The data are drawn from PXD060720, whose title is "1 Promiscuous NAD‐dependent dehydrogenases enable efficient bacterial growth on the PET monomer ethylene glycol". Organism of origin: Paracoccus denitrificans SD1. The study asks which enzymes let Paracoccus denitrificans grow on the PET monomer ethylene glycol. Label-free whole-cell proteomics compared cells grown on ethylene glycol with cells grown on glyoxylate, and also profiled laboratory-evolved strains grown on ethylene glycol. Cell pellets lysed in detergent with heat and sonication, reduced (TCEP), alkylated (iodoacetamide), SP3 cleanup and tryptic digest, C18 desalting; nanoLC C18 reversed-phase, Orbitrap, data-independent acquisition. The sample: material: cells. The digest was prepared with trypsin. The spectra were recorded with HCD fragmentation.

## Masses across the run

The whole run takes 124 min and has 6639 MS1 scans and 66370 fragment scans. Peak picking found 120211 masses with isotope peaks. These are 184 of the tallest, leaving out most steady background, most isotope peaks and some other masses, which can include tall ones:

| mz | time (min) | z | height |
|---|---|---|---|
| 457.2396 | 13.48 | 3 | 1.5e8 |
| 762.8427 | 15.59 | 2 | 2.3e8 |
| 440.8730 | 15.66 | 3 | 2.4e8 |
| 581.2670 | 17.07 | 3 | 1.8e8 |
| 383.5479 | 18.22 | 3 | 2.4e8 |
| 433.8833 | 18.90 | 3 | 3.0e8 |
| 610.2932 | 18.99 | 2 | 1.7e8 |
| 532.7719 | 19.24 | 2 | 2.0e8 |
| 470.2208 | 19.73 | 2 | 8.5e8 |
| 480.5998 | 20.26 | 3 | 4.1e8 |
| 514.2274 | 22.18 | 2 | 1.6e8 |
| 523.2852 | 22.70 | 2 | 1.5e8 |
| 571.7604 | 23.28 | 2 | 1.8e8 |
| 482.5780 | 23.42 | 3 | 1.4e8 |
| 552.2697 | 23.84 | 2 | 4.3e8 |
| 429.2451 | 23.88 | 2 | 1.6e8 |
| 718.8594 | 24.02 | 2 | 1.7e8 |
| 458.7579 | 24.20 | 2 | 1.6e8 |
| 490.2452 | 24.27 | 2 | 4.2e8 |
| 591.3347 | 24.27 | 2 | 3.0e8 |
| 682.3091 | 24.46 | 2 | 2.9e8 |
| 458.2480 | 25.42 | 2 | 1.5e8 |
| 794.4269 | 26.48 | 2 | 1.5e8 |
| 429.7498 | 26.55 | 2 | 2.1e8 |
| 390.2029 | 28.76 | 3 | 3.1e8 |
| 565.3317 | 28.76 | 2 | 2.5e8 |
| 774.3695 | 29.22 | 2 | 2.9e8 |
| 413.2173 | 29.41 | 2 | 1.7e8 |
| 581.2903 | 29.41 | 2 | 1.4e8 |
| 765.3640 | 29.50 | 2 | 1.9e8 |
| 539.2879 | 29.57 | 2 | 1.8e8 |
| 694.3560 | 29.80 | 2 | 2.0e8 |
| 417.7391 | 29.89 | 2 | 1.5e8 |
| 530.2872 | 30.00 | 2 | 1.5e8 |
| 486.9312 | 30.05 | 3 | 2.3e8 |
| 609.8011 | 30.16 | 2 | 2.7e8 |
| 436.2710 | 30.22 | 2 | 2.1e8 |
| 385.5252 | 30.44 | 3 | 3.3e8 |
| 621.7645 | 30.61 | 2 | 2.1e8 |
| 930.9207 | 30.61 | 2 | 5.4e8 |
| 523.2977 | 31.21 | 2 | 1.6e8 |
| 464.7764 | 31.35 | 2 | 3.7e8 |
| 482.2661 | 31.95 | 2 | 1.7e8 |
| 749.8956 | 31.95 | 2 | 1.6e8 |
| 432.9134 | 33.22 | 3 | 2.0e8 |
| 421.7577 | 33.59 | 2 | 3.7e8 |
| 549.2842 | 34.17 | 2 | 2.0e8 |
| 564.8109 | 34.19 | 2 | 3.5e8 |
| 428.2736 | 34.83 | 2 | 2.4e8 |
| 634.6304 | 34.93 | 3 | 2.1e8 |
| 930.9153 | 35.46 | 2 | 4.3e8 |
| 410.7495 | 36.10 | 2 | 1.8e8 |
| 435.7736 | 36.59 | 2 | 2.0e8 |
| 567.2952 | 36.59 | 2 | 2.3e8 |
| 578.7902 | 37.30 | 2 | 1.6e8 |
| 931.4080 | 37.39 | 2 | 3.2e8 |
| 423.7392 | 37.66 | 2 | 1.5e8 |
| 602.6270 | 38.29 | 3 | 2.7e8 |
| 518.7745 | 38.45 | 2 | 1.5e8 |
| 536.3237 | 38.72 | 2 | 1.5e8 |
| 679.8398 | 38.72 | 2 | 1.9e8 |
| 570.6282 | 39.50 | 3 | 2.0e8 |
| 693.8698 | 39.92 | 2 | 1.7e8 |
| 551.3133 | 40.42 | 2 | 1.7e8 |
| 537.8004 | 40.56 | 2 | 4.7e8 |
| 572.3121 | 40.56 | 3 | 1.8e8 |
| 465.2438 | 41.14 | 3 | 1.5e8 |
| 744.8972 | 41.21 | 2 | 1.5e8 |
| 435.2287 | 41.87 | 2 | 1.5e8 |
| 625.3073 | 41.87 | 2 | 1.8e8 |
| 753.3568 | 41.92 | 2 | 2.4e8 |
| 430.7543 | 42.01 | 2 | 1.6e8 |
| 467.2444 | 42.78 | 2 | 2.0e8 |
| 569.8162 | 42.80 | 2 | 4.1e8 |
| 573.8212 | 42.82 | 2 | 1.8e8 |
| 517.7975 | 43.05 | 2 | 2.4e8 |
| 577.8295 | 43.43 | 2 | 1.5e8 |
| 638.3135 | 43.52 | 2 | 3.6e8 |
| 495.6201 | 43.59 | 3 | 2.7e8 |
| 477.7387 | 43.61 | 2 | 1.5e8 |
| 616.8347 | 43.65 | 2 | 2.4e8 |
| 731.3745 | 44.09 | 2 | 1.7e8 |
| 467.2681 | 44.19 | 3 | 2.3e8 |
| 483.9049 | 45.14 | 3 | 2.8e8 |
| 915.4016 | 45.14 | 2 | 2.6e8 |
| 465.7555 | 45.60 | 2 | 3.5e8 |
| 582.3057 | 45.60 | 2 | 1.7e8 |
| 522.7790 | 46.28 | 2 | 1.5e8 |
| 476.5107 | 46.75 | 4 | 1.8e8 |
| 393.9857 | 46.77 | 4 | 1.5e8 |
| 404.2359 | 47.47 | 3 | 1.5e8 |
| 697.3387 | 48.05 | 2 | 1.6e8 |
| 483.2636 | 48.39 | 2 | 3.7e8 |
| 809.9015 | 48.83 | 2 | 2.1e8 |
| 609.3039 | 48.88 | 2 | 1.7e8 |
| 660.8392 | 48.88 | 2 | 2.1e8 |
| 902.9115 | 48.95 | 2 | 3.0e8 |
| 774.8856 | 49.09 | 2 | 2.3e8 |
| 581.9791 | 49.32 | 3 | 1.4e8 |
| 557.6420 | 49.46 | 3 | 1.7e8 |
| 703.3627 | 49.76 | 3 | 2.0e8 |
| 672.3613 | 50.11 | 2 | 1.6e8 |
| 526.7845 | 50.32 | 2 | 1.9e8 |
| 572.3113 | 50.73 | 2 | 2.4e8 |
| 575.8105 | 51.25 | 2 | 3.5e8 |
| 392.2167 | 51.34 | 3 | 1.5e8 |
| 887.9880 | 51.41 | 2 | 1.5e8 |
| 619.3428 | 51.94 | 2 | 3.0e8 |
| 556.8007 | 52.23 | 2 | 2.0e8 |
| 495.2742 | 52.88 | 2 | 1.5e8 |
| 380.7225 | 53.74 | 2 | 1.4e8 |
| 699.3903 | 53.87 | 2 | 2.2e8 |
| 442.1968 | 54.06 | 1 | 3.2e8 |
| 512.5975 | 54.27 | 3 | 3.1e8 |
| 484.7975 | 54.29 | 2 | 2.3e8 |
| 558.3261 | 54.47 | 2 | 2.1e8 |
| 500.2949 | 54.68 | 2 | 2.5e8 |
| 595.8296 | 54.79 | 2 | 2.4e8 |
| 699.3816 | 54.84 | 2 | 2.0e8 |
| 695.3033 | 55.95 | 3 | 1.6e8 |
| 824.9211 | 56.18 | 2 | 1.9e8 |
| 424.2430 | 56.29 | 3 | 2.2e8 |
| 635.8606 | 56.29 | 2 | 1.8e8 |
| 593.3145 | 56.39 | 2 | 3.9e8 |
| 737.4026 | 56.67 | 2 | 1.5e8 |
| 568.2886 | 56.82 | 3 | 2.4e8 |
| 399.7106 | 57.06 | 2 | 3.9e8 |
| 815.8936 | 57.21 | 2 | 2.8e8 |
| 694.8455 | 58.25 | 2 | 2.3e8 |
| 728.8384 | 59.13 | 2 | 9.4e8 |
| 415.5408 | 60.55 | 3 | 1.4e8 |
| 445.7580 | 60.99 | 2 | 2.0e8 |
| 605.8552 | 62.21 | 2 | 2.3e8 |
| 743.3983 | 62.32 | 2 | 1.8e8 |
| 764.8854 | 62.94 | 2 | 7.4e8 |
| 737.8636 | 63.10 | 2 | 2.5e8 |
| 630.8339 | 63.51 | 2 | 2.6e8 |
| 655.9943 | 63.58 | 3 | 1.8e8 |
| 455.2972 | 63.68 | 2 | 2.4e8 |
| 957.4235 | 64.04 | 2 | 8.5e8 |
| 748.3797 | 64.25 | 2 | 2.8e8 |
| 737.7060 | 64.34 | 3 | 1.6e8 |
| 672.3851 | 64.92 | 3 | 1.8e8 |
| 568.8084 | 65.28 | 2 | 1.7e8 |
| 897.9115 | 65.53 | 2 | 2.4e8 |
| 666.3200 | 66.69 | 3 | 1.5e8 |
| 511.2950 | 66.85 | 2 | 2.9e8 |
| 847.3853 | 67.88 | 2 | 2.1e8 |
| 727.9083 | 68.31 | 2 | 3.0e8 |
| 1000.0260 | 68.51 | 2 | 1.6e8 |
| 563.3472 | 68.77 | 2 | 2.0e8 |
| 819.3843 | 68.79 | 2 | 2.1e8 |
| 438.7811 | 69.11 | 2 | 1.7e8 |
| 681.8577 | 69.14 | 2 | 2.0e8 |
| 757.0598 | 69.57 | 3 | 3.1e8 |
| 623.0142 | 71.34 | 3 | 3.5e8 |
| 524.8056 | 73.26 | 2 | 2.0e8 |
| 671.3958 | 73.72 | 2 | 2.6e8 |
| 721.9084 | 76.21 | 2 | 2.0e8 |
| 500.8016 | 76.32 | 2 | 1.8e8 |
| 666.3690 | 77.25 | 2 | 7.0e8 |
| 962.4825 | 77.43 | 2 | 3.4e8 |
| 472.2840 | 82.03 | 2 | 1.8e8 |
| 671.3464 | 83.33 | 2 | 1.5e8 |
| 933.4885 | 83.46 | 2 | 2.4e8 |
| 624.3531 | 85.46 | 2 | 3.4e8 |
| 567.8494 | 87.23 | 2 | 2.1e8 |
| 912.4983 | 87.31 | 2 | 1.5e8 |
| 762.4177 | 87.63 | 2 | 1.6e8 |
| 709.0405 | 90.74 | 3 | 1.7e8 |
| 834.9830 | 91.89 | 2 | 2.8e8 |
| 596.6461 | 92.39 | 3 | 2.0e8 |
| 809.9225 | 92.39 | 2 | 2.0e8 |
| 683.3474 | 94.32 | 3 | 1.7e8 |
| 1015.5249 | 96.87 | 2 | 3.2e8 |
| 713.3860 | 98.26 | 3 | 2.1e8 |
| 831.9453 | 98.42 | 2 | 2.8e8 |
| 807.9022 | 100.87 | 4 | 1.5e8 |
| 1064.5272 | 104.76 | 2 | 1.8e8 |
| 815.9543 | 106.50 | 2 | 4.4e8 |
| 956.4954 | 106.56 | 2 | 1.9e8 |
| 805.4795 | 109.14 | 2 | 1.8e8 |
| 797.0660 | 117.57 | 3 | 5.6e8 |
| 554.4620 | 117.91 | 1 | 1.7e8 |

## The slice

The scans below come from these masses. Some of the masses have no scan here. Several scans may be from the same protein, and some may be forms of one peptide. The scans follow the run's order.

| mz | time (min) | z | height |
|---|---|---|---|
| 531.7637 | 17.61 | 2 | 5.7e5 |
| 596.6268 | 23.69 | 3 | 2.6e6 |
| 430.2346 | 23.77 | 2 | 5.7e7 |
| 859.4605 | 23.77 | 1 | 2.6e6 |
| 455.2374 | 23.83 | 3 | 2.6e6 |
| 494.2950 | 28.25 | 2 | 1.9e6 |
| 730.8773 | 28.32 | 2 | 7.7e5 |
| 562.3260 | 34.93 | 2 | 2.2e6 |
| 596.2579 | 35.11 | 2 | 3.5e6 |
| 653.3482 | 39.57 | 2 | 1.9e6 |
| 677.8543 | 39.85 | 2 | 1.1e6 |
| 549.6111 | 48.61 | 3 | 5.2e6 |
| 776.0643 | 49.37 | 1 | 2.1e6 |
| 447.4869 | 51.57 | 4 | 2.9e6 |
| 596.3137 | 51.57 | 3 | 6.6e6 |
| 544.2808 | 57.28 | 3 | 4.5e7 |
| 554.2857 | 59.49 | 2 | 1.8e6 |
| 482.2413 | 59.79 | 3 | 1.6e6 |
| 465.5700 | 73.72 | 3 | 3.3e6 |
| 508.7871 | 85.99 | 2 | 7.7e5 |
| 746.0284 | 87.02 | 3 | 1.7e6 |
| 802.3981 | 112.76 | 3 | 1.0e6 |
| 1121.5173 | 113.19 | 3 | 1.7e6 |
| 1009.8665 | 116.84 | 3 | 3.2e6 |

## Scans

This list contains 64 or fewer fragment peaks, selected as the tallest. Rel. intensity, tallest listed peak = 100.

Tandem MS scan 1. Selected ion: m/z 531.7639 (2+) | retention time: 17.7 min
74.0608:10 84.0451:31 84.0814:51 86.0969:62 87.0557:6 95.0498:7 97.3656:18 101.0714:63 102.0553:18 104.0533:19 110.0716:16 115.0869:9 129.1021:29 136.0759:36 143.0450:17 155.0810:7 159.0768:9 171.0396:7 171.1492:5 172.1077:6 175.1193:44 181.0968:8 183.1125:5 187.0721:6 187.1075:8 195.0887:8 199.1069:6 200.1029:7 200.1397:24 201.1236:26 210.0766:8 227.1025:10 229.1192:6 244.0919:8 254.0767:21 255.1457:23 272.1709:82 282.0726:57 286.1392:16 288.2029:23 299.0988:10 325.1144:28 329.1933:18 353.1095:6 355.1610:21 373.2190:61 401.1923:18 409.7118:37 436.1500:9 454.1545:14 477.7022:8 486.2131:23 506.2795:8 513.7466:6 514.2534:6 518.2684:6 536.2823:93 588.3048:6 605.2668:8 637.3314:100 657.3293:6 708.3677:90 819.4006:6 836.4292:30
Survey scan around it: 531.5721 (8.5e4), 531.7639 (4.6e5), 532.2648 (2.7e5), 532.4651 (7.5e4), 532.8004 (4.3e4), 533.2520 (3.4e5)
Fragment ions: none made
Sequence: unassigned

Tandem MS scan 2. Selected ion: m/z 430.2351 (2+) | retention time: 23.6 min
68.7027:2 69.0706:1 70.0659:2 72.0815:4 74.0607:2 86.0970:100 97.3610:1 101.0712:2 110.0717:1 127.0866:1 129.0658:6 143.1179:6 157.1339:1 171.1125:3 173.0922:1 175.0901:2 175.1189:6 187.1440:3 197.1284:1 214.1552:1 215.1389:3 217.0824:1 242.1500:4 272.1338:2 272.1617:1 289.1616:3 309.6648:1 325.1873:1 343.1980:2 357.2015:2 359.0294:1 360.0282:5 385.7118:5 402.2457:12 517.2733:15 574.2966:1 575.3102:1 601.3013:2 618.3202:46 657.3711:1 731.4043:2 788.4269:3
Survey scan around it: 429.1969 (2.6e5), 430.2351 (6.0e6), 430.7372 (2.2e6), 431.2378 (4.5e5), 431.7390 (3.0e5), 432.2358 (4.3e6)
Fragment ions: 175.12 is y1 +R; 289.16 is y2 +N; 402.25 is y3 +L; 517.27 is y4 +D; 618.32 is y5 +T; 309.66 is y5^2; 731.40 is y6 +I; 788.43 is y7 +G; 129.07 is b2 +AG; 242.15 is b3 +I; 343.20 is b4 +T; 272.13 is y2-17; 357.20 is y6-18^2; 385.71 is y7-18^2; 325.19 is b4-18; 101.07 is a2; 214.16 is a3; 143.12 is GI-28 internal; 171.11 is GI internal; 187.14 is IT-28 internal; 197.13 is IT-18 internal; 215.14 is IT internal; 217.08 is TD internal; 272.16 is GIT internal; 74.06 is imm T; 86.10 is imm L/I
Sequence: AGITDLNR, 0.99

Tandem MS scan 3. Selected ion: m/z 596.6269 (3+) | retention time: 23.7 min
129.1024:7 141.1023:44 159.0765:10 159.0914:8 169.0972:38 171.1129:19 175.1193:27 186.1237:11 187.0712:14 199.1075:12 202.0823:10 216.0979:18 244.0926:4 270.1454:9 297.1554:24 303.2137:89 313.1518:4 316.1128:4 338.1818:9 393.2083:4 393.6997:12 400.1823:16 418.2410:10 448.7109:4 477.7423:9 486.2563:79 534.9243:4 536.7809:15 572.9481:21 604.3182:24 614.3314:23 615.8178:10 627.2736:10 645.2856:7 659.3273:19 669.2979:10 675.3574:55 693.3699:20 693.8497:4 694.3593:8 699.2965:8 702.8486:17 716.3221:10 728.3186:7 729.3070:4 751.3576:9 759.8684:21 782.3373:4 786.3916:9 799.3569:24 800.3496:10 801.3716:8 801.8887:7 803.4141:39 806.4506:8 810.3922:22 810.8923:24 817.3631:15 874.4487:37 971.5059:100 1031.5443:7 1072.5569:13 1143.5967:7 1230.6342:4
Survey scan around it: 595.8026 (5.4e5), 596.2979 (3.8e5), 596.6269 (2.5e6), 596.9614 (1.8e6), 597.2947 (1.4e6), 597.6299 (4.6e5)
Fragment ions: none made
Sequence: unknown

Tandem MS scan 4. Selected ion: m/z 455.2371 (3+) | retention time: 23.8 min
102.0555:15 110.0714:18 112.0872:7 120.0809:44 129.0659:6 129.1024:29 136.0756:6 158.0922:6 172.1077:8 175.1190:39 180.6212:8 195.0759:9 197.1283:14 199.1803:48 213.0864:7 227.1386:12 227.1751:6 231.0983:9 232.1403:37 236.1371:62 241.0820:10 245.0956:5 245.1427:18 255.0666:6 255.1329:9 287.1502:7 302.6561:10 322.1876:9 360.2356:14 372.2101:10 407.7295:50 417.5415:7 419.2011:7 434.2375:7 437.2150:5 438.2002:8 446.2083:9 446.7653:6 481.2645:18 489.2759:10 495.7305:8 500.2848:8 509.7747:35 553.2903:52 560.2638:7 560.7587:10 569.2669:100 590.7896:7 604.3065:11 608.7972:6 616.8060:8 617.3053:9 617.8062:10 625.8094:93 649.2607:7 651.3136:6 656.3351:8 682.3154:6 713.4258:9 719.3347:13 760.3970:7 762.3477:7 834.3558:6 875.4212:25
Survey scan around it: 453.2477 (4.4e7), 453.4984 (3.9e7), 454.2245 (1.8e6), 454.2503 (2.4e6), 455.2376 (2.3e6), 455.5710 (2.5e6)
Fragment ions: 175.12 is y1 +R; 232.14 is y2 +G; 360.24 is y3 +K; 180.62 is y3^2; 489.28 is y4 +E; 245.14 is y4^2; 604.31 is y5 +D; 302.66 is y5^2; 719.33 is y6 +D; 834.36 is y7 +N(+0.98); 495.73 is y8^2 +R; 569.27 is y9^2 +F; 625.81 is y10^2 +L; 417.54 is y10^3; 227.18 is b2 +LL; 760.40 is b6; 875.42 is b7 +D; 158.09 is y1-17; 172.11 is y3-17^2; 236.14 is y4-18^2; 560.26 is y9-18^2; 560.76 is y9-17^2; 616.81 is y10-18^2; 199.18 is a2; 419.20 is FRN(+0.98) internal; 102.06 is imm E; 112.09 is imm R-17; 120.08 is imm F; 617.31 is y10-18^2 13C; 617.81 is y10-18^2 13C2
Sequence: LLFRN(+0.98)DDEKGR, 0.99

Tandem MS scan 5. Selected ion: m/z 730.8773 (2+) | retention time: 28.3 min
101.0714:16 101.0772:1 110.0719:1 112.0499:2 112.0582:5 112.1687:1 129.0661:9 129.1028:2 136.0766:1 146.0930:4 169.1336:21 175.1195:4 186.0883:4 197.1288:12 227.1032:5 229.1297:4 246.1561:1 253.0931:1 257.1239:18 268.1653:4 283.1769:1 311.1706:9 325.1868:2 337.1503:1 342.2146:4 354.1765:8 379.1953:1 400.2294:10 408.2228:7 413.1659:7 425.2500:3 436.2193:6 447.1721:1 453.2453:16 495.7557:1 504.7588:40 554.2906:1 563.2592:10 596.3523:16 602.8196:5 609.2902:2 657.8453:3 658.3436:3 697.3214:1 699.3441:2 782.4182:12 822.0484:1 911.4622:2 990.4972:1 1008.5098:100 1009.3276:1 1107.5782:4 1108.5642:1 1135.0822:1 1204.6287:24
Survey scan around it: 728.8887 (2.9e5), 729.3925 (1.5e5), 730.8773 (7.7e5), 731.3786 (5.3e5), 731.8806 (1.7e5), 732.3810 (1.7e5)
Fragment ions: 175.12 is y1 +R; 246.16 is y2 +A; 400.23 is y4 +PG; 596.35 is y6 +PV; 782.42 is y8 +GE; 911.46 is y9 +E; 1008.51 is y10 +P; 504.76 is y10^2; 1107.58 is y11 +V; 554.29 is y11^2; 1204.63 is y12 +P; 602.82 is y12^2; 129.07 is b2 +AG; 257.12 is b3 +Q; 354.18 is b4 +P; 453.25 is b5 +V; 990.50 is y10-18; 495.76 is y10-18^2; 657.85 is y13-18^2; 337.15 is b4-17; 436.22 is b5-17; 101.07 is a2; 229.13 is a3; 425.25 is a5; 169.13 is PV-28 internal; 186.09 is GQ internal; 197.13 is PV internal; 227.10 is PE internal; 325.19 is QPV internal; 413.17 is PEGE internal; 609.29 is PVPEGE internal; 658.34 is y13-18^2 13C
Sequence: AGQPVPEGEPVPGAR, 0.99

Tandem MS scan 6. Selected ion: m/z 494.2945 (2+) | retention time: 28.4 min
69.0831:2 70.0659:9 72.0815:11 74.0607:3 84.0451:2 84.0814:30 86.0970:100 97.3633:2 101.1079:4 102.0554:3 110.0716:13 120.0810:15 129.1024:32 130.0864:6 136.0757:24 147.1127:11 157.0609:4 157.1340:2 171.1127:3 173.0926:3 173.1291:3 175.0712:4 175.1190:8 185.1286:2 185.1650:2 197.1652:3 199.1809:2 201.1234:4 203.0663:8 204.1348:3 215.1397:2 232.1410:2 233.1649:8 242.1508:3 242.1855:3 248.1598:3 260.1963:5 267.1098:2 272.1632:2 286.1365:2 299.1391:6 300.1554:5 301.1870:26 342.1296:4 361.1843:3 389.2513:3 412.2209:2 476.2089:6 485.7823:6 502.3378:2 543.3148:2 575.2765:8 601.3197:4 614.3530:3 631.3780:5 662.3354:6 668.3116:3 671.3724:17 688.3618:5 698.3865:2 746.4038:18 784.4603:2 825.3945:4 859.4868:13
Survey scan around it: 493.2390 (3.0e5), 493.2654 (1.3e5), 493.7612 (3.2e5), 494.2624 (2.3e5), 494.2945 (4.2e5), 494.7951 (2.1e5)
Fragment ions: 175.12 is y1 +R; 389.25 is y3 +IT; 502.34 is y4 +I; 631.38 is y5 +E; 746.40 is y6 +D; 859.49 is y7 +L; 242.19 is b2 +KL; 614.35 is y5-17; 101.11 is a1; 485.78 is parent-17^2; 74.06 is imm T; 84.05 is imm E-18; 84.08 is imm K-17; 86.10 is imm L/I; 102.06 is imm E
Sequence: KLDEIITR, 0.99
Probably co-isolated: SDIGALEPGK (2+), giving 147.11 is y1; 203.07 is b2; 204.13 is y2; 301.19 is y3; 543.31 is y5; 671.37 is y7; 784.46 is y8

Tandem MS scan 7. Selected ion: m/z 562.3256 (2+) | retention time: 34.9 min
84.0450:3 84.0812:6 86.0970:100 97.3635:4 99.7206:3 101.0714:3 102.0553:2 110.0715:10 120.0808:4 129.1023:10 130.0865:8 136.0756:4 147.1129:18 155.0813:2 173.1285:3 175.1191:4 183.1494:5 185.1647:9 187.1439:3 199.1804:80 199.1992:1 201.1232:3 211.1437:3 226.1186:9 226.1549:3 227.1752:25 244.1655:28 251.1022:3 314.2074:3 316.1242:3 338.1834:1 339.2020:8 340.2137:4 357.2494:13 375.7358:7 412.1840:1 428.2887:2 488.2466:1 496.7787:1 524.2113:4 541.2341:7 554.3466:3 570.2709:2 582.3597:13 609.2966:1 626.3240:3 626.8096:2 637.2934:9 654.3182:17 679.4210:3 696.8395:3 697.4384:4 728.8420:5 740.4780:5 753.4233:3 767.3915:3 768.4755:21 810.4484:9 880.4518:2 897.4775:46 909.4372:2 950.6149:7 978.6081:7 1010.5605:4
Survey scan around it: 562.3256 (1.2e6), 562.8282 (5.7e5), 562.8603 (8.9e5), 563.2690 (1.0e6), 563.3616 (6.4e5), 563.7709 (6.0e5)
Fragment ions: 147.11 is y1 +K; 244.17 is y2 +P; 357.25 is y3 +I; 582.36 is y5 +PQ; 753.42 is y7 +GN; 810.45 is y8 +G; 897.48 is y9 +S; 1010.56 is y10 +L; 227.18 is b2 +LL; 314.21 is b3 +S; 129.10 is y1-18; 130.09 is y1-17; 226.15 is y2-18; 880.45 is y9-17; 496.78 is y10-18^2; 199.18 is a2; 173.13 is LS-28 internal; 183.15 is IP-28 internal; 201.12 is LS internal; 211.14 is IP internal; 226.12 is PQ internal; 316.12 is SGGN internal; 339.20 is PQI internal; 84.05 is imm Q-17; 84.08 is imm K-17; 86.10 is imm L/I; 101.07 is imm Q
Sequence: LLSGGNPQIPK, 0.99
Probably co-isolated: RQVVLTAPIK (2+), giving 428.29 is y4; 697.44 is b6; 768.48 is b7; 978.61 is b9

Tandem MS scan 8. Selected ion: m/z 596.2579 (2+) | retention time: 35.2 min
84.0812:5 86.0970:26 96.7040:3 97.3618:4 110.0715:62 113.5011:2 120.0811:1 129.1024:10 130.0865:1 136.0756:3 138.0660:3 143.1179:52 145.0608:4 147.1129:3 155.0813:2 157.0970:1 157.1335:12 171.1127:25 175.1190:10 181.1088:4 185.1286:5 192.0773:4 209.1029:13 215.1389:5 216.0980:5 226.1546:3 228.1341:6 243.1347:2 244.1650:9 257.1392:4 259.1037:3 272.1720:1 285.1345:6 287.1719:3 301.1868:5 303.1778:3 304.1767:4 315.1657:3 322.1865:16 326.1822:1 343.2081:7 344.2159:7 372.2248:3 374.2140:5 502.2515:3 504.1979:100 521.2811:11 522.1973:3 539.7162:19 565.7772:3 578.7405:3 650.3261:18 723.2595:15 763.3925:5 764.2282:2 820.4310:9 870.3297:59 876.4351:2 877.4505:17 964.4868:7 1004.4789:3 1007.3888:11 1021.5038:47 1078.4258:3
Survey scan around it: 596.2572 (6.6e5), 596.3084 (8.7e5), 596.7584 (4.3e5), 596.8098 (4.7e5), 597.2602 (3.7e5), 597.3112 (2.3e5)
Fragment ions: none made
Sequence: no reliable match
Some peaks fit a peptide that may have been co-isolated: AVGSGGIEFAQR (2+), giving 171.11 is b2; 175.12 is y1; 228.13 is b3; 303.18 is y2; 315.17 is b4; 374.21 is y3; 521.28 is y4; 650.33 is y5; 820.43 is y7; 877.45 is y8; 964.49 is y9; 1021.50 is y10

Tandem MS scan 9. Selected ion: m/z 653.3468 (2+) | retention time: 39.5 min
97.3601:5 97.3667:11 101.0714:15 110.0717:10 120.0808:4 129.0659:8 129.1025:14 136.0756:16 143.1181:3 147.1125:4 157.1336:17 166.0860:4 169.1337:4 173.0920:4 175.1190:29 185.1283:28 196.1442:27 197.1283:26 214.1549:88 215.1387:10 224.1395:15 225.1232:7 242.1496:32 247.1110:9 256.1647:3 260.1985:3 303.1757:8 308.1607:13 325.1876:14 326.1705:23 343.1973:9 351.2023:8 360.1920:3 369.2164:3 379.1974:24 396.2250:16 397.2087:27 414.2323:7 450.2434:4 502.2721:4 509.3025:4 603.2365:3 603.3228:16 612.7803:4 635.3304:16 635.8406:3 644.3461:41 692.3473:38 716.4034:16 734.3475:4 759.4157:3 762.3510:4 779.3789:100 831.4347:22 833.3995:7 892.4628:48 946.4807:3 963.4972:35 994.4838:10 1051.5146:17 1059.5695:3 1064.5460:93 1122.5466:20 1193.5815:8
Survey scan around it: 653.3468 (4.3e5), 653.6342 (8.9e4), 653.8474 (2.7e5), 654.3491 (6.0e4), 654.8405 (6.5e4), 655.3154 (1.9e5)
Fragment ions: 175.12 is y1 +R; 303.18 is y2 +Q; 450.24 is y3 +F; 635.33 is y5 +GQ; 692.35 is y6 +G; 779.38 is y7 +S; 892.46 is y8 +L; 963.50 is y9 +A; 1064.55 is y10 +T; 242.15 is b2 +QI; 343.20 is b3 +T; 414.23 is b4 +A; 762.35 is y7-17; 946.48 is y9-17; 224.14 is b2-18; 225.12 is b2-17; 325.19 is b3-18; 326.17 is b3-17; 396.23 is b4-18; 397.21 is b4-17; 509.30 is b5-18; 101.07 is a1; 214.15 is a2; 644.35 is parent-18^2; 157.13 is AL-28 internal; 173.09 is TA internal; 185.13 is AL internal; 197.13 is IT-18 internal; 215.14 is IT internal; 120.08 is imm F
Sequence: QITALSGGQFQR, 0.99

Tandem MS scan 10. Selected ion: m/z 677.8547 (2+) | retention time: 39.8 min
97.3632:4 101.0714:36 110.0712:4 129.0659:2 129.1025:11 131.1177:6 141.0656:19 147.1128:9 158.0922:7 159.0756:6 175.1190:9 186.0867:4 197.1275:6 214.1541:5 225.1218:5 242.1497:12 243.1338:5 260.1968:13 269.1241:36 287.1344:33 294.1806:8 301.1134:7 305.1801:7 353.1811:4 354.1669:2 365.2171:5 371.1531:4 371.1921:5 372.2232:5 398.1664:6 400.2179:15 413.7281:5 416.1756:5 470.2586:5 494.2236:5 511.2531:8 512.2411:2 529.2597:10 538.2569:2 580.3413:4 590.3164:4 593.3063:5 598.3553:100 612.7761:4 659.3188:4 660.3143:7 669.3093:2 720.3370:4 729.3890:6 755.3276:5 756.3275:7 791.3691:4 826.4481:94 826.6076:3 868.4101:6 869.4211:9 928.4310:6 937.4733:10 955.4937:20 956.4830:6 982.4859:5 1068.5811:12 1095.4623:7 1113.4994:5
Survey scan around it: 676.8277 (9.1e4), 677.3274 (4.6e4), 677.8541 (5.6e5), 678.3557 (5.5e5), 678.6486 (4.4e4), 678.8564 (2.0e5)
Fragment ions: 147.11 is y1 +K; 305.18 is y3 +AS; 598.36 is y6 +PPV; 729.39 is y7 +M; 826.45 is y8 +P; 413.73 is y8^2; 955.49 is y9 +E; 1068.58 is y10 +L; 159.08 is b2 +GT; 287.13 is b3 +Q; 400.22 is b4 +L; 529.26 is b5 +E; 129.10 is y1-18; 580.34 is y6-18; 937.47 is y9-18; 141.07 is b2-18; 269.12 is b3-18; 511.25 is b5-18; 512.24 is b5-17; 372.22 is a4; 197.13 is PV internal; 214.15 is QL-28 internal; 225.12 is LE-18 internal; 242.15 is QL internal; 243.13 is LE internal; 294.18 is PPV internal; 353.18 is QLE-18 internal; 365.22 is PPVA internal; 371.19 is QLE internal; 593.31 is PMPPVA internal; 101.07 is imm Q
Sequence: GTQLEPMPPVASK, 0.99

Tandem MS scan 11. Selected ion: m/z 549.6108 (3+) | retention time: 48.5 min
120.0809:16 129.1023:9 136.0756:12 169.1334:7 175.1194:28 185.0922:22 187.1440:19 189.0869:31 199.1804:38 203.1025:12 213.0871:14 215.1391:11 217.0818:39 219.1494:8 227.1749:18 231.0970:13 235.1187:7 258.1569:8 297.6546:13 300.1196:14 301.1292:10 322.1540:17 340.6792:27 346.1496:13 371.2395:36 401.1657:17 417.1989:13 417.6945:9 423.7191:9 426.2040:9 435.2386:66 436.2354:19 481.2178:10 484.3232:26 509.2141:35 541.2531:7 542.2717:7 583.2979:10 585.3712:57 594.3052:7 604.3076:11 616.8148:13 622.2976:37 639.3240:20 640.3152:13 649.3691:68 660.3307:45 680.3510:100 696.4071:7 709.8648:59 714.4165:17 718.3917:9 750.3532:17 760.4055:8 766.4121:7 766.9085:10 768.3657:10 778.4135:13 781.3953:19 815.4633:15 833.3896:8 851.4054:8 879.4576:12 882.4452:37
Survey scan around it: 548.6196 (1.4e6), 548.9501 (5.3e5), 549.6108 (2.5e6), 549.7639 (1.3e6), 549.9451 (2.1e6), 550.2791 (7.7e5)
Fragment ions: 175.12 is y1 +R; 322.15 is y2 +M(+15.99); 435.24 is y3 +L; 649.37 is y5 +TI; 778.41 is y6 +E; 879.46 is y7 +T; 640.32 is b5; 768.37 is b6 +Q; 258.16 is y2-64; 371.24 is y3-64; 484.32 is y4-64; 585.37 is y5-64; 714.42 is y6-64; 760.41 is y6-18; 815.46 is y7-64; 346.15 is b3-18; 509.21 is b4-18; 622.30 is b5-18; 750.35 is b6-18; 851.41 is b7-18; 426.20 is b7-18^2; 541.25 is b9-18^2; 542.27 is HYLQ internal; 639.32 is PHYLQ internal; 136.08 is imm Y
Sequence: EPHYLQTETILM(+15.99)R, 0.99
Probably co-isolated: TDTTPFGFGR (2+), giving 217.08 is b2; 583.30 is y5; 680.35 is y6; 781.40 is y7; 882.45 is y8

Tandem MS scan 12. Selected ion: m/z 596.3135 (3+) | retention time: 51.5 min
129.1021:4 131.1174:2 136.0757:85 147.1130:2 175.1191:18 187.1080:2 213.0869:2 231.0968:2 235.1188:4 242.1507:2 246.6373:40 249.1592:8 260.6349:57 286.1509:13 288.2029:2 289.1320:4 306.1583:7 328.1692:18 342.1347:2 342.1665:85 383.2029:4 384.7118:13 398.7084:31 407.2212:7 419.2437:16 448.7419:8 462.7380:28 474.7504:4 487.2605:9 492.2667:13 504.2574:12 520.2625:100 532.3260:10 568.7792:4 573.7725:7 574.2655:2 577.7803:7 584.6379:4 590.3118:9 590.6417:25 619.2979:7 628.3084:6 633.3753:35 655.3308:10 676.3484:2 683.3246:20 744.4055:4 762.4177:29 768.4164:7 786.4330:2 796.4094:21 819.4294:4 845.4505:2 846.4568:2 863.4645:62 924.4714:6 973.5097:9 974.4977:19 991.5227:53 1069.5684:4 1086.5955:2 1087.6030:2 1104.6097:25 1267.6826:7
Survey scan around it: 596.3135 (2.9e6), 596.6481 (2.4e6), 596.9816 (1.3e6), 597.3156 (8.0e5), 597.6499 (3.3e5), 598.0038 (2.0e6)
Fragment ions: 175.12 is y1 +R; 306.16 is y2 +M; 419.24 is y3 +L; 532.33 is y4 +I; 633.38 is y5 +T; 762.42 is y6 +E; 863.46 is y7 +T; 991.52 is y8 +Q; 1104.61 is y9 +L; 1267.68 is y10 +Y; 286.15 is b2 +RE; 383.20 is b3 +P; 520.26 is b4 +H; 260.63 is b4^2; 683.32 is b5 +Y; 342.17 is b5^2; 796.41 is b6 +L; 398.71 is b6^2; 924.47 is b7 +Q; 462.74 is b7^2; 577.78 is b9^2 +TE; 628.31 is b10^2 +T; 289.13 is y2-17; 744.41 is y6-18; 845.45 is y7-18; 973.51 is y8-18; 974.50 is y8-17; 487.26 is y8-18^2; 1086.60 is y9-18; 504.26 is b8-18^2; 568.78 is b9-18^2; 619.30 is b10-18^2; 492.27 is a4; 655.33 is a5; 768.42 is a6; 590.31 is parent-18^3; 590.64 is parent-17^3; 213.09 is TE-18 internal; 231.10 is TE internal; 235.12 is PH internal; 242.15 is LQ internal; 136.08 is imm Y; 846.46 is y7-18 13C; 1087.60 is y9-18 13C
Sequence: REPHYLQTETILMR, 0.99

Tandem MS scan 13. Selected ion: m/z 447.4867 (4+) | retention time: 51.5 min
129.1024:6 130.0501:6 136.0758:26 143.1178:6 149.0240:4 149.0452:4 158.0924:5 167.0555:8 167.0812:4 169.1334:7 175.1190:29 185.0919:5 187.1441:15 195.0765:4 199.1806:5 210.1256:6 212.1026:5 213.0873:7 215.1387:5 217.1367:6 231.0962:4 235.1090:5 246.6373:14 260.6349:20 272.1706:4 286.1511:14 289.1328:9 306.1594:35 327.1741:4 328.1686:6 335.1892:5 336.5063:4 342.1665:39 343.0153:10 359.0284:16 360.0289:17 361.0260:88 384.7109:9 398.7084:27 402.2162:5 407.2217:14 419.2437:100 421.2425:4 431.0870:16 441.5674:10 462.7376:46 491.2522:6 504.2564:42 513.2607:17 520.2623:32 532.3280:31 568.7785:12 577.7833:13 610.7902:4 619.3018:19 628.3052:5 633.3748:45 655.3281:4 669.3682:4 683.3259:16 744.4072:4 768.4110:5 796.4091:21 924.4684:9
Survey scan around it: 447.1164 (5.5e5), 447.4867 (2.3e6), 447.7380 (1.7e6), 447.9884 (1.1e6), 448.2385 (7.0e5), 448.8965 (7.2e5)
The same neutral mass as scan 12, in a different charge state and at about the same time. The peaks in common include that scan's b7^2, b9^2, b10^2, y1, y2, y3, y4 and y5.
Fragment ions: 175.12 is y1 +R; 306.16 is y2 +M; 419.24 is y3 +L; 210.13 is y3^2; 532.33 is y4 +I; 633.37 is y5 +T; 286.15 is b2 +RE; 520.26 is b4 +PH; 260.63 is b4^2; 683.33 is b5 +Y; 342.17 is b5^2; 796.41 is b6 +L; 398.71 is b6^2; 924.47 is b7 +Q; 462.74 is b7^2; 513.26 is b8^2 +T; 577.78 is b9^2 +E; 628.31 is b10^2 +T; 158.09 is y1-17; 289.13 is y2-17; 402.22 is y3-17; 744.41 is y6-18; 504.26 is b8-18^2; 568.78 is b9-18^2; 619.30 is b10-18^2; 655.33 is a5; 768.41 is a6; 187.14 is TI-28 internal; 213.09 is TE-18 internal; 215.14 is TI internal; 231.10 is TE internal; 136.08 is imm Y
Sequence: REPHYLQTETILMR, 0.99

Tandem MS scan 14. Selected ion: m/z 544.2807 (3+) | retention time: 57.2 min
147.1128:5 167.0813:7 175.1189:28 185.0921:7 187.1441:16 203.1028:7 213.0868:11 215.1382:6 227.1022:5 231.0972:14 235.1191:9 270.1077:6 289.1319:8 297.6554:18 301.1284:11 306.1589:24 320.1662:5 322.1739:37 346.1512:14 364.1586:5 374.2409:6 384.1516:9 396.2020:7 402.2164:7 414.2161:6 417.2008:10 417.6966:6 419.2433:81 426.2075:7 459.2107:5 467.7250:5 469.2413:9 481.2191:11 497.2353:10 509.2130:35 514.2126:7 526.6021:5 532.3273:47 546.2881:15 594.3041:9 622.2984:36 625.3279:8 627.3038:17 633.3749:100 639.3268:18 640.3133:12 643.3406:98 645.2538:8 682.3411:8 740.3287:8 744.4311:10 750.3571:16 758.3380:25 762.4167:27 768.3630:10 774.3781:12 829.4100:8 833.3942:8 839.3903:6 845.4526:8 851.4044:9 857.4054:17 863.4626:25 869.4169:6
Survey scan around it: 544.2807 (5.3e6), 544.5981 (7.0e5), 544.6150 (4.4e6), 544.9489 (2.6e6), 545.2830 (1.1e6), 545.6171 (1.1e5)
Against scan 11, this peptide measures about 15.99 Da lighter. Recurring here: that scan's b5, b6 and y1. Shifted by that mass: scan 11's y2 to 306.16, y3 to 419.24, y5 to 633.37, y6 to 762.42, y7 to 863.46.
Fragment ions: 175.12 is y1 +R; 306.16 is y2 +M; 419.24 is y3 +L; 532.33 is y4 +I; 633.37 is y5 +T; 762.42 is y6 +E; 863.46 is y7 +T; 227.10 is b2 +EP; 364.16 is b3 +H; 640.31 is b5 +YL; 768.36 is b6 +Q; 869.42 is b7 +T; 289.13 is y2-17; 402.22 is y3-17; 845.45 is y7-18; 625.33 is y10-18^2; 346.15 is b3-18; 509.21 is b4-18; 622.30 is b5-18; 750.36 is b6-18; 851.40 is b7-18; 426.21 is b7-18^2; 187.14 is TI-28 internal; 203.10 is TE-28 internal; 213.09 is TE-18 internal; 215.14 is TI internal; 231.10 is TE internal; 235.12 is PH internal; 301.13 is HY internal; 414.22 is HYL internal; 639.33 is PHYLQ internal
Sequence: EPHYLQTETILMR, 0.99
Probably co-isolated: LPEGTEMVMPGDNLK (3+), giving 147.11 is y1; 374.24 is y3; 546.29 is y5; 643.34 is y6; 758.34 is b7; 774.38 is y7; 857.41 is b8

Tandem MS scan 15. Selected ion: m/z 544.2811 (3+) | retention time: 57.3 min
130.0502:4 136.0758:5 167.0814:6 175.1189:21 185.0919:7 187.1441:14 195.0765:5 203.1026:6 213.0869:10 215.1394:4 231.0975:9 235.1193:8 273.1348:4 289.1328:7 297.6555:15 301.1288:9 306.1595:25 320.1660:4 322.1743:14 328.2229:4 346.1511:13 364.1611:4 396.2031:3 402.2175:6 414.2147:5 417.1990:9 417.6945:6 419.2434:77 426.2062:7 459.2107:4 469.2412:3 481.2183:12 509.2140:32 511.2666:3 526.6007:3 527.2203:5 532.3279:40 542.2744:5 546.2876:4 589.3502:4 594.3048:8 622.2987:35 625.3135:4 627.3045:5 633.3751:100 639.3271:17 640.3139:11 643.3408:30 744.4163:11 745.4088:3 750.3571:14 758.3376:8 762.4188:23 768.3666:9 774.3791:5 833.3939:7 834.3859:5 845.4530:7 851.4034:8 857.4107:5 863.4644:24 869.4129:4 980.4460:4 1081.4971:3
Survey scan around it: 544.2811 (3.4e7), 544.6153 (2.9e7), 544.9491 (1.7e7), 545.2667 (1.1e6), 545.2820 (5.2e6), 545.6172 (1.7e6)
The same precursor as scan 14 and at about the same time. Shared peaks include that scan's b7, y1, y2, y3, y4, y5, y6 and y7.
Fragment ions: 175.12 is y1 +R; 306.16 is y2 +M; 419.24 is y3 +L; 532.33 is y4 +I; 633.38 is y5 +T; 762.42 is y6 +E; 863.46 is y7 +T; 364.16 is b3 +EPH; 527.22 is b4 +Y; 640.31 is b5 +L; 768.37 is b6 +Q; 869.41 is b7 +T; 289.13 is y2-17; 402.22 is y3-17; 845.45 is y7-18; 346.15 is b3-18; 509.21 is b4-18; 622.30 is b5-18; 750.36 is b6-18; 851.40 is b7-18; 426.21 is b7-18^2; 980.45 is b8-18; 1081.50 is b9-18; 187.14 is TI-28 internal; 203.10 is TE-28 internal; 213.09 is TE-18 internal; 215.14 is TI internal; 231.10 is TE internal; 235.12 is PH internal; 273.13 is HY-28 internal; 301.13 is HY internal; 328.22 is TIL internal; 414.21 is HYL internal; 511.27 is PHYL internal; 542.27 is HYLQ internal; 639.33 is PHYLQ internal; 136.08 is imm Y
Sequence: EPHYLQTETILMR, 0.99
Probably co-isolated: LPEGTEMVMPGDNLK (3+), giving 546.29 is y5; 643.34 is y6; 758.34 is b7; 774.38 is y7; 857.41 is b8

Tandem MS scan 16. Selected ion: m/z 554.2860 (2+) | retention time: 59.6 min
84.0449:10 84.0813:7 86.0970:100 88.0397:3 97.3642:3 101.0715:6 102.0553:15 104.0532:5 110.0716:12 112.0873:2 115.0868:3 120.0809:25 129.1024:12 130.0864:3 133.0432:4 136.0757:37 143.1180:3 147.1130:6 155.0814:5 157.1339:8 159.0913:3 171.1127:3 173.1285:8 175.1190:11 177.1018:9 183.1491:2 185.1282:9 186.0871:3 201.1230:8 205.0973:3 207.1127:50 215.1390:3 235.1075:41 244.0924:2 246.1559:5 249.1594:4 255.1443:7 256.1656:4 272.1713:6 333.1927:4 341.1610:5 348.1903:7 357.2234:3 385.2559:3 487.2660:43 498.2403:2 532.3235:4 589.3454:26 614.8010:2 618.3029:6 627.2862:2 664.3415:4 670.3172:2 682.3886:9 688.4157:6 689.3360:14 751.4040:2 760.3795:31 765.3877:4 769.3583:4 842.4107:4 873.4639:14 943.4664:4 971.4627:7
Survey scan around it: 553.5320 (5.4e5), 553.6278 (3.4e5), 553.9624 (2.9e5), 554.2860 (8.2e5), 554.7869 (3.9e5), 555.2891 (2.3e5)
Fragment ions: 147.11 is y1 +K; 333.19 is y2 +W; 487.27 is y4 +PG; 618.30 is y5 +M; 689.34 is y6 +A; 760.38 is y7 +A; 873.46 is y8 +I; 235.11 is b2 +AY; 348.19 is b3 +I; 129.10 is y1-18; 130.09 is y1-17; 207.11 is a2; 155.08 is PG internal; 157.13 is IA-28 internal; 185.13 is IA internal; 256.17 is IAA internal; 341.16 is PGW internal; 84.08 is imm K-17; 86.10 is imm L/I; 104.05 is imm M; 136.08 is imm Y; 159.09 is imm W
Sequence: AYIAAMPGWK, 0.99

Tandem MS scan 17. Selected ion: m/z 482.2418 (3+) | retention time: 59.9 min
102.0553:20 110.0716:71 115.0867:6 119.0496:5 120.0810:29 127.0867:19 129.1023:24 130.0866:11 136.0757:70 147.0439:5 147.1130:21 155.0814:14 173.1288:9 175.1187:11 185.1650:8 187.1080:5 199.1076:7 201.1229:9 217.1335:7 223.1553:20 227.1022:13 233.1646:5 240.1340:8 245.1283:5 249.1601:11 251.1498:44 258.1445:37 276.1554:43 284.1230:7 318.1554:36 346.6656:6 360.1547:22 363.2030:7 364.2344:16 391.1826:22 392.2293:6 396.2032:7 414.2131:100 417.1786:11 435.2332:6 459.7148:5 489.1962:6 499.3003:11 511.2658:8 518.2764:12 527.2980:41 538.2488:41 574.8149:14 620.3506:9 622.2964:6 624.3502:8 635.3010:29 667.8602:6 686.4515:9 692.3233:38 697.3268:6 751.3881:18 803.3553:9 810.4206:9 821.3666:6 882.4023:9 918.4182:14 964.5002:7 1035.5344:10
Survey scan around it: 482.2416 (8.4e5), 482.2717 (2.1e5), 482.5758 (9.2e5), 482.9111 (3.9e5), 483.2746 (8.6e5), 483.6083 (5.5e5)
Fragment ions: 147.11 is y1 +K; 276.16 is y2 +E; 391.18 is y3 +D; 538.25 is y4 +F; 635.30 is y5 +P; 318.16 is y5^2; 692.32 is y6 +G; 346.67 is y6^2; 821.37 is y7 +E; 918.42 is y8 +P; 459.71 is y8^2; 414.21 is b3 +YLH; 527.30 is b4 +I; 624.35 is b5 +P; 810.42 is b7 +EG; 129.10 is y1-18; 130.09 is y1-17; 258.14 is y2-18; 803.36 is y7-18; 396.20 is b3-18; 249.16 is a2; 499.30 is a4; 127.09 is GP-28 internal; 155.08 is GP internal; 199.11 is PE-28 internal; 217.13 is PF-28 internal; 223.16 is LH-28 internal; 227.10 is PE internal; 245.13 is PF internal; 251.15 is LH internal; 284.12 is PEG internal; 360.15 is PFD internal; 364.23 is LHI internal; 417.18 is GPFD internal; 489.20 is PFDE internal; 102.06 is imm E; 110.07 is imm H; 120.08 is imm F; 136.08 is imm Y
Sequence: YLHIPEGPFDEK, 0.99

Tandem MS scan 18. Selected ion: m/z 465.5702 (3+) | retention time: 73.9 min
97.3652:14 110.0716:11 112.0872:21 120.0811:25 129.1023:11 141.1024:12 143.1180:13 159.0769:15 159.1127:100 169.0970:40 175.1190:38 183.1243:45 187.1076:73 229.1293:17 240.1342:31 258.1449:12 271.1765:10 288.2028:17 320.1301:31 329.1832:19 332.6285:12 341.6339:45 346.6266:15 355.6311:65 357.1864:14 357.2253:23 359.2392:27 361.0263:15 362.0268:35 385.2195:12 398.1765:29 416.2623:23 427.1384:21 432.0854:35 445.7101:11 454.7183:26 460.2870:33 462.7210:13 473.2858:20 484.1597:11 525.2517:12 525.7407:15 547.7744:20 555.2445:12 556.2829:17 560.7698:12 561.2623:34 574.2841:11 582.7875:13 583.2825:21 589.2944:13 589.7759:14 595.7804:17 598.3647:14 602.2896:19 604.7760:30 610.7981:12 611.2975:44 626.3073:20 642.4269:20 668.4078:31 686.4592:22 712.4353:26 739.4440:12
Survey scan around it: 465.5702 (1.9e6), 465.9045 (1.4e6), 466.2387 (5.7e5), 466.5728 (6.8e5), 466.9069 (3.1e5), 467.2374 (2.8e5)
Fragment ions: none made
Sequence: no confident match

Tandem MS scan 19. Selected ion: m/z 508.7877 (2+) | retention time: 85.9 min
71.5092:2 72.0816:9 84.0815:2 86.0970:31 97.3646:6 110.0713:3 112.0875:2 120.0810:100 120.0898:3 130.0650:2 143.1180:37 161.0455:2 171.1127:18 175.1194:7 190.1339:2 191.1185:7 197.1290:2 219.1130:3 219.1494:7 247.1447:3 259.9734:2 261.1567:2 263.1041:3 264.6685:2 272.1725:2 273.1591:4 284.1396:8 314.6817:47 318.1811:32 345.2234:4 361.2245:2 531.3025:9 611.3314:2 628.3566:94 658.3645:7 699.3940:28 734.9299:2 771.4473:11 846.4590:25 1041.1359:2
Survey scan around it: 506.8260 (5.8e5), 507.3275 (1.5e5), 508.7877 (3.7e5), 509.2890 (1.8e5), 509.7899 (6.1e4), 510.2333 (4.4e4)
Fragment ions: 175.12 is y1 +R; 345.22 is y3 +LG; 531.30 is y4 +W; 628.36 is y5 +P; 314.68 is y5^2; 699.39 is y6 +A; 846.46 is y7 +F; 171.11 is b2 +GL; 318.18 is b3 +F; 611.33 is y5-17; 143.12 is a2; 191.12 is FA-28 internal; 219.11 is FA internal; 284.14 is PW internal; 86.10 is imm L/I; 112.09 is imm R-17; 120.08 is imm F
Sequence: GLFAPWLGR, 0.99

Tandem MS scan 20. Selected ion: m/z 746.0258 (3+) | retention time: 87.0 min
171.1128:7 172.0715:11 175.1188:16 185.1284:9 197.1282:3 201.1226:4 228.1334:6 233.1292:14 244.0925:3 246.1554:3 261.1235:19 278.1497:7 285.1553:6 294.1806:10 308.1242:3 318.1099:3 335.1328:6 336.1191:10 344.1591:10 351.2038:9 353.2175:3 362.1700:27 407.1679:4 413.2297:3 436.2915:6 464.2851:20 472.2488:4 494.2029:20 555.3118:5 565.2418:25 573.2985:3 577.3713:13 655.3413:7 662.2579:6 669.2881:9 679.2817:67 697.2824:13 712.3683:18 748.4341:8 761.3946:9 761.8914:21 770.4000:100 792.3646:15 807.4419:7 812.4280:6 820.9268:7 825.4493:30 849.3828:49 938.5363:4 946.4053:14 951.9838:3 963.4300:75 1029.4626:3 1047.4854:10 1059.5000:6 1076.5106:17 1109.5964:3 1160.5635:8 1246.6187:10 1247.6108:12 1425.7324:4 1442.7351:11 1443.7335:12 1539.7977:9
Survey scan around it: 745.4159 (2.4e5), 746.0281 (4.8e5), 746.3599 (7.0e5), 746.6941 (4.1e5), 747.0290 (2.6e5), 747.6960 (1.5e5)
Fragment ions: none made
Sequence: unidentified

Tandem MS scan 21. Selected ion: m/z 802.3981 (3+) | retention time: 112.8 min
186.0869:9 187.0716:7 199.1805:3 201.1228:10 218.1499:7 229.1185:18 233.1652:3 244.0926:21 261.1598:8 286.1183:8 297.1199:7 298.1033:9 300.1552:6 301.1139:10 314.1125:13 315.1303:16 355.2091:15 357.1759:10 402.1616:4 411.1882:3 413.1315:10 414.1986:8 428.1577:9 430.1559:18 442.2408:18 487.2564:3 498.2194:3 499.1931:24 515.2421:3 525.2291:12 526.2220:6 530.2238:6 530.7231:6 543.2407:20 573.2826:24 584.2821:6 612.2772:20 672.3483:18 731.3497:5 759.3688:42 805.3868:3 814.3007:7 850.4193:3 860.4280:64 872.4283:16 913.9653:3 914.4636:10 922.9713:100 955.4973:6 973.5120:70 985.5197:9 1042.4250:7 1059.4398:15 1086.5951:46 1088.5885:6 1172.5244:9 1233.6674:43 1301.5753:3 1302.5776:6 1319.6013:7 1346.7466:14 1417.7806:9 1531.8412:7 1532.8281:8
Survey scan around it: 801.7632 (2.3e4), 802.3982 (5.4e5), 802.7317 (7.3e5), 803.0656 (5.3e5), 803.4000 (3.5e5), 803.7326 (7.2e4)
Fragment ions: none made
Sequence: not identified

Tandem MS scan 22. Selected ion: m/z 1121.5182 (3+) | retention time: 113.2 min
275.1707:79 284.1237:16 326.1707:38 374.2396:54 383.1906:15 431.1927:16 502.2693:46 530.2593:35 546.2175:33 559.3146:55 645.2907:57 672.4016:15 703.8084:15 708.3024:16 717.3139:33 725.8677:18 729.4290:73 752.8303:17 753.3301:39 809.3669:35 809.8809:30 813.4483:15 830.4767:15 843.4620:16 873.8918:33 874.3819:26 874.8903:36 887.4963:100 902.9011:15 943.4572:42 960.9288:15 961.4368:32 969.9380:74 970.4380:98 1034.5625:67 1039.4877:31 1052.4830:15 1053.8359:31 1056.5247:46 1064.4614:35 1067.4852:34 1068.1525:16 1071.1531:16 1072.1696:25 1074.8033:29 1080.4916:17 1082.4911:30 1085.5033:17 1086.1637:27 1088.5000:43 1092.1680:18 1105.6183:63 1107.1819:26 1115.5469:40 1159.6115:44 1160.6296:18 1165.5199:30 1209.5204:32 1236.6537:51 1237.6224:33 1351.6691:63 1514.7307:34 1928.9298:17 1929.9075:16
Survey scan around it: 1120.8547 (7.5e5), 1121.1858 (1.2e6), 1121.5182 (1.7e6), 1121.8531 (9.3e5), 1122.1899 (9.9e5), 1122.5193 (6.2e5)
Fragment ions: none made
Sequence: no reliable match

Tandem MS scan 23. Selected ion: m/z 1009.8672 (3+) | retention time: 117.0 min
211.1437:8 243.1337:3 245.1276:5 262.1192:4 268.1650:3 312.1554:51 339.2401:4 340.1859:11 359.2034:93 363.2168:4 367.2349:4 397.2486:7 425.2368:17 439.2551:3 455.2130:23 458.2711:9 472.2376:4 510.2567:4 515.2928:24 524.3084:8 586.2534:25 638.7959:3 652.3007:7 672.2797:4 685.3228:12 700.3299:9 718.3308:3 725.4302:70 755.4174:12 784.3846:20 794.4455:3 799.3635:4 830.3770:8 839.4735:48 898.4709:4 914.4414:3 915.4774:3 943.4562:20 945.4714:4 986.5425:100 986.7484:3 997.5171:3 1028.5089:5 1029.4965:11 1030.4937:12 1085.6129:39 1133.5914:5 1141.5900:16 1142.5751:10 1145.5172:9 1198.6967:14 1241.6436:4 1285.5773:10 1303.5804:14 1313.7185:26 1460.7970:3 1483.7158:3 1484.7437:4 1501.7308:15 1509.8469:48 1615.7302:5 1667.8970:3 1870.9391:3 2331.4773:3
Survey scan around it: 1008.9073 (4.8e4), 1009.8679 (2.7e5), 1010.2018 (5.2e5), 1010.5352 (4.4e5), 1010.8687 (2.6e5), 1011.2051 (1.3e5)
Fragment ions: none made
Sequence: no reliable match

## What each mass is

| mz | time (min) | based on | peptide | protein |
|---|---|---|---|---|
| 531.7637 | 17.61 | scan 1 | unknown | - |
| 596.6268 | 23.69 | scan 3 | unknown | - |
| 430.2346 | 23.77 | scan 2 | AGITDLNR | Fructose-1,6-bisphosphatase (A1B377) |
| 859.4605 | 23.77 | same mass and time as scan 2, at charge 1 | AGITDLNR | Fructose-1,6-bisphosphatase (A1B377) |
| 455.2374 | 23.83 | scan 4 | LLFRN(+0.98)DDEKGR | Fructose-1,6-bisphosphatase (A1B377) |
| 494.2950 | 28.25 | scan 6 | KLDEIITR | YdhG-like domain-containing protein (A1B521) |
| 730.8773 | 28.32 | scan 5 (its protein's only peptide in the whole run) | AGQPVPEGEPVPGAR | DUF1636 domain-containing protein (A1B523) (rests on one peptide) |
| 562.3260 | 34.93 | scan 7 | LLSGGNPQIPK | YdhG-like domain-containing protein (A1B521) |
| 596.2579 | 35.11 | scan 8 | unknown | - |
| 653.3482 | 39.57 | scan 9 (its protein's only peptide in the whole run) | QITALSGGQFQR | znuC (rests on one peptide) |
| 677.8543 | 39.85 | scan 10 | GTQLEPMPPVASK | YdhG-like domain-containing protein (A1B521) |
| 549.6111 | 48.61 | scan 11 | EPHYLQTETILM(+15.99)R | Fructose-1,6-bisphosphatase (A1B377) |
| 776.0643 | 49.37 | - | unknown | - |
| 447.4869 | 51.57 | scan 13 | REPHYLQTETILMR | Fructose-1,6-bisphosphatase (A1B377) |
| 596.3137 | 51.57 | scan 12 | REPHYLQTETILMR | Fructose-1,6-bisphosphatase (A1B377) |
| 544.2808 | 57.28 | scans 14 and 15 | EPHYLQTETILMR | Fructose-1,6-bisphosphatase (A1B377) |
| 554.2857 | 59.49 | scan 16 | AYIAAMPGWK | YdhG-like domain-containing protein (A1B521) |
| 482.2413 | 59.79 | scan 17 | YLHIPEGPFDEK | YdhG-like domain-containing protein (A1B521) |
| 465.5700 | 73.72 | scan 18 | unknown | - |
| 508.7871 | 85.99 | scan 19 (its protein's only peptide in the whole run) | GLFAPWLGR | Carbohydrate ABC transporter membrane protein 1, CUT1 family (A1B4W4) (rests on one peptide) |
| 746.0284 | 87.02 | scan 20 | unknown | - |
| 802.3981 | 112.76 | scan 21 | unknown | - |
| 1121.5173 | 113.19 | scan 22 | unknown | - |
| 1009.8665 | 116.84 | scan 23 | unknown | - |

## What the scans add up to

- Scans 2, 4, 11, 12, 13, 14 and 15: 4 peptides of Fructose-1,6-bisphosphatase (Pden_1876, A1B377). These scans cover residues 241-251, 255-262 and 292-305 of its 321 residues.
- Scans 6, 7, 10, 16 and 17: 5 peptides of YdhG-like domain-containing protein (Pden_2528, A1B521). These scans cover residues 10-20, 29-38, 44-51, 92-104 and 110-121 of its 138 residues.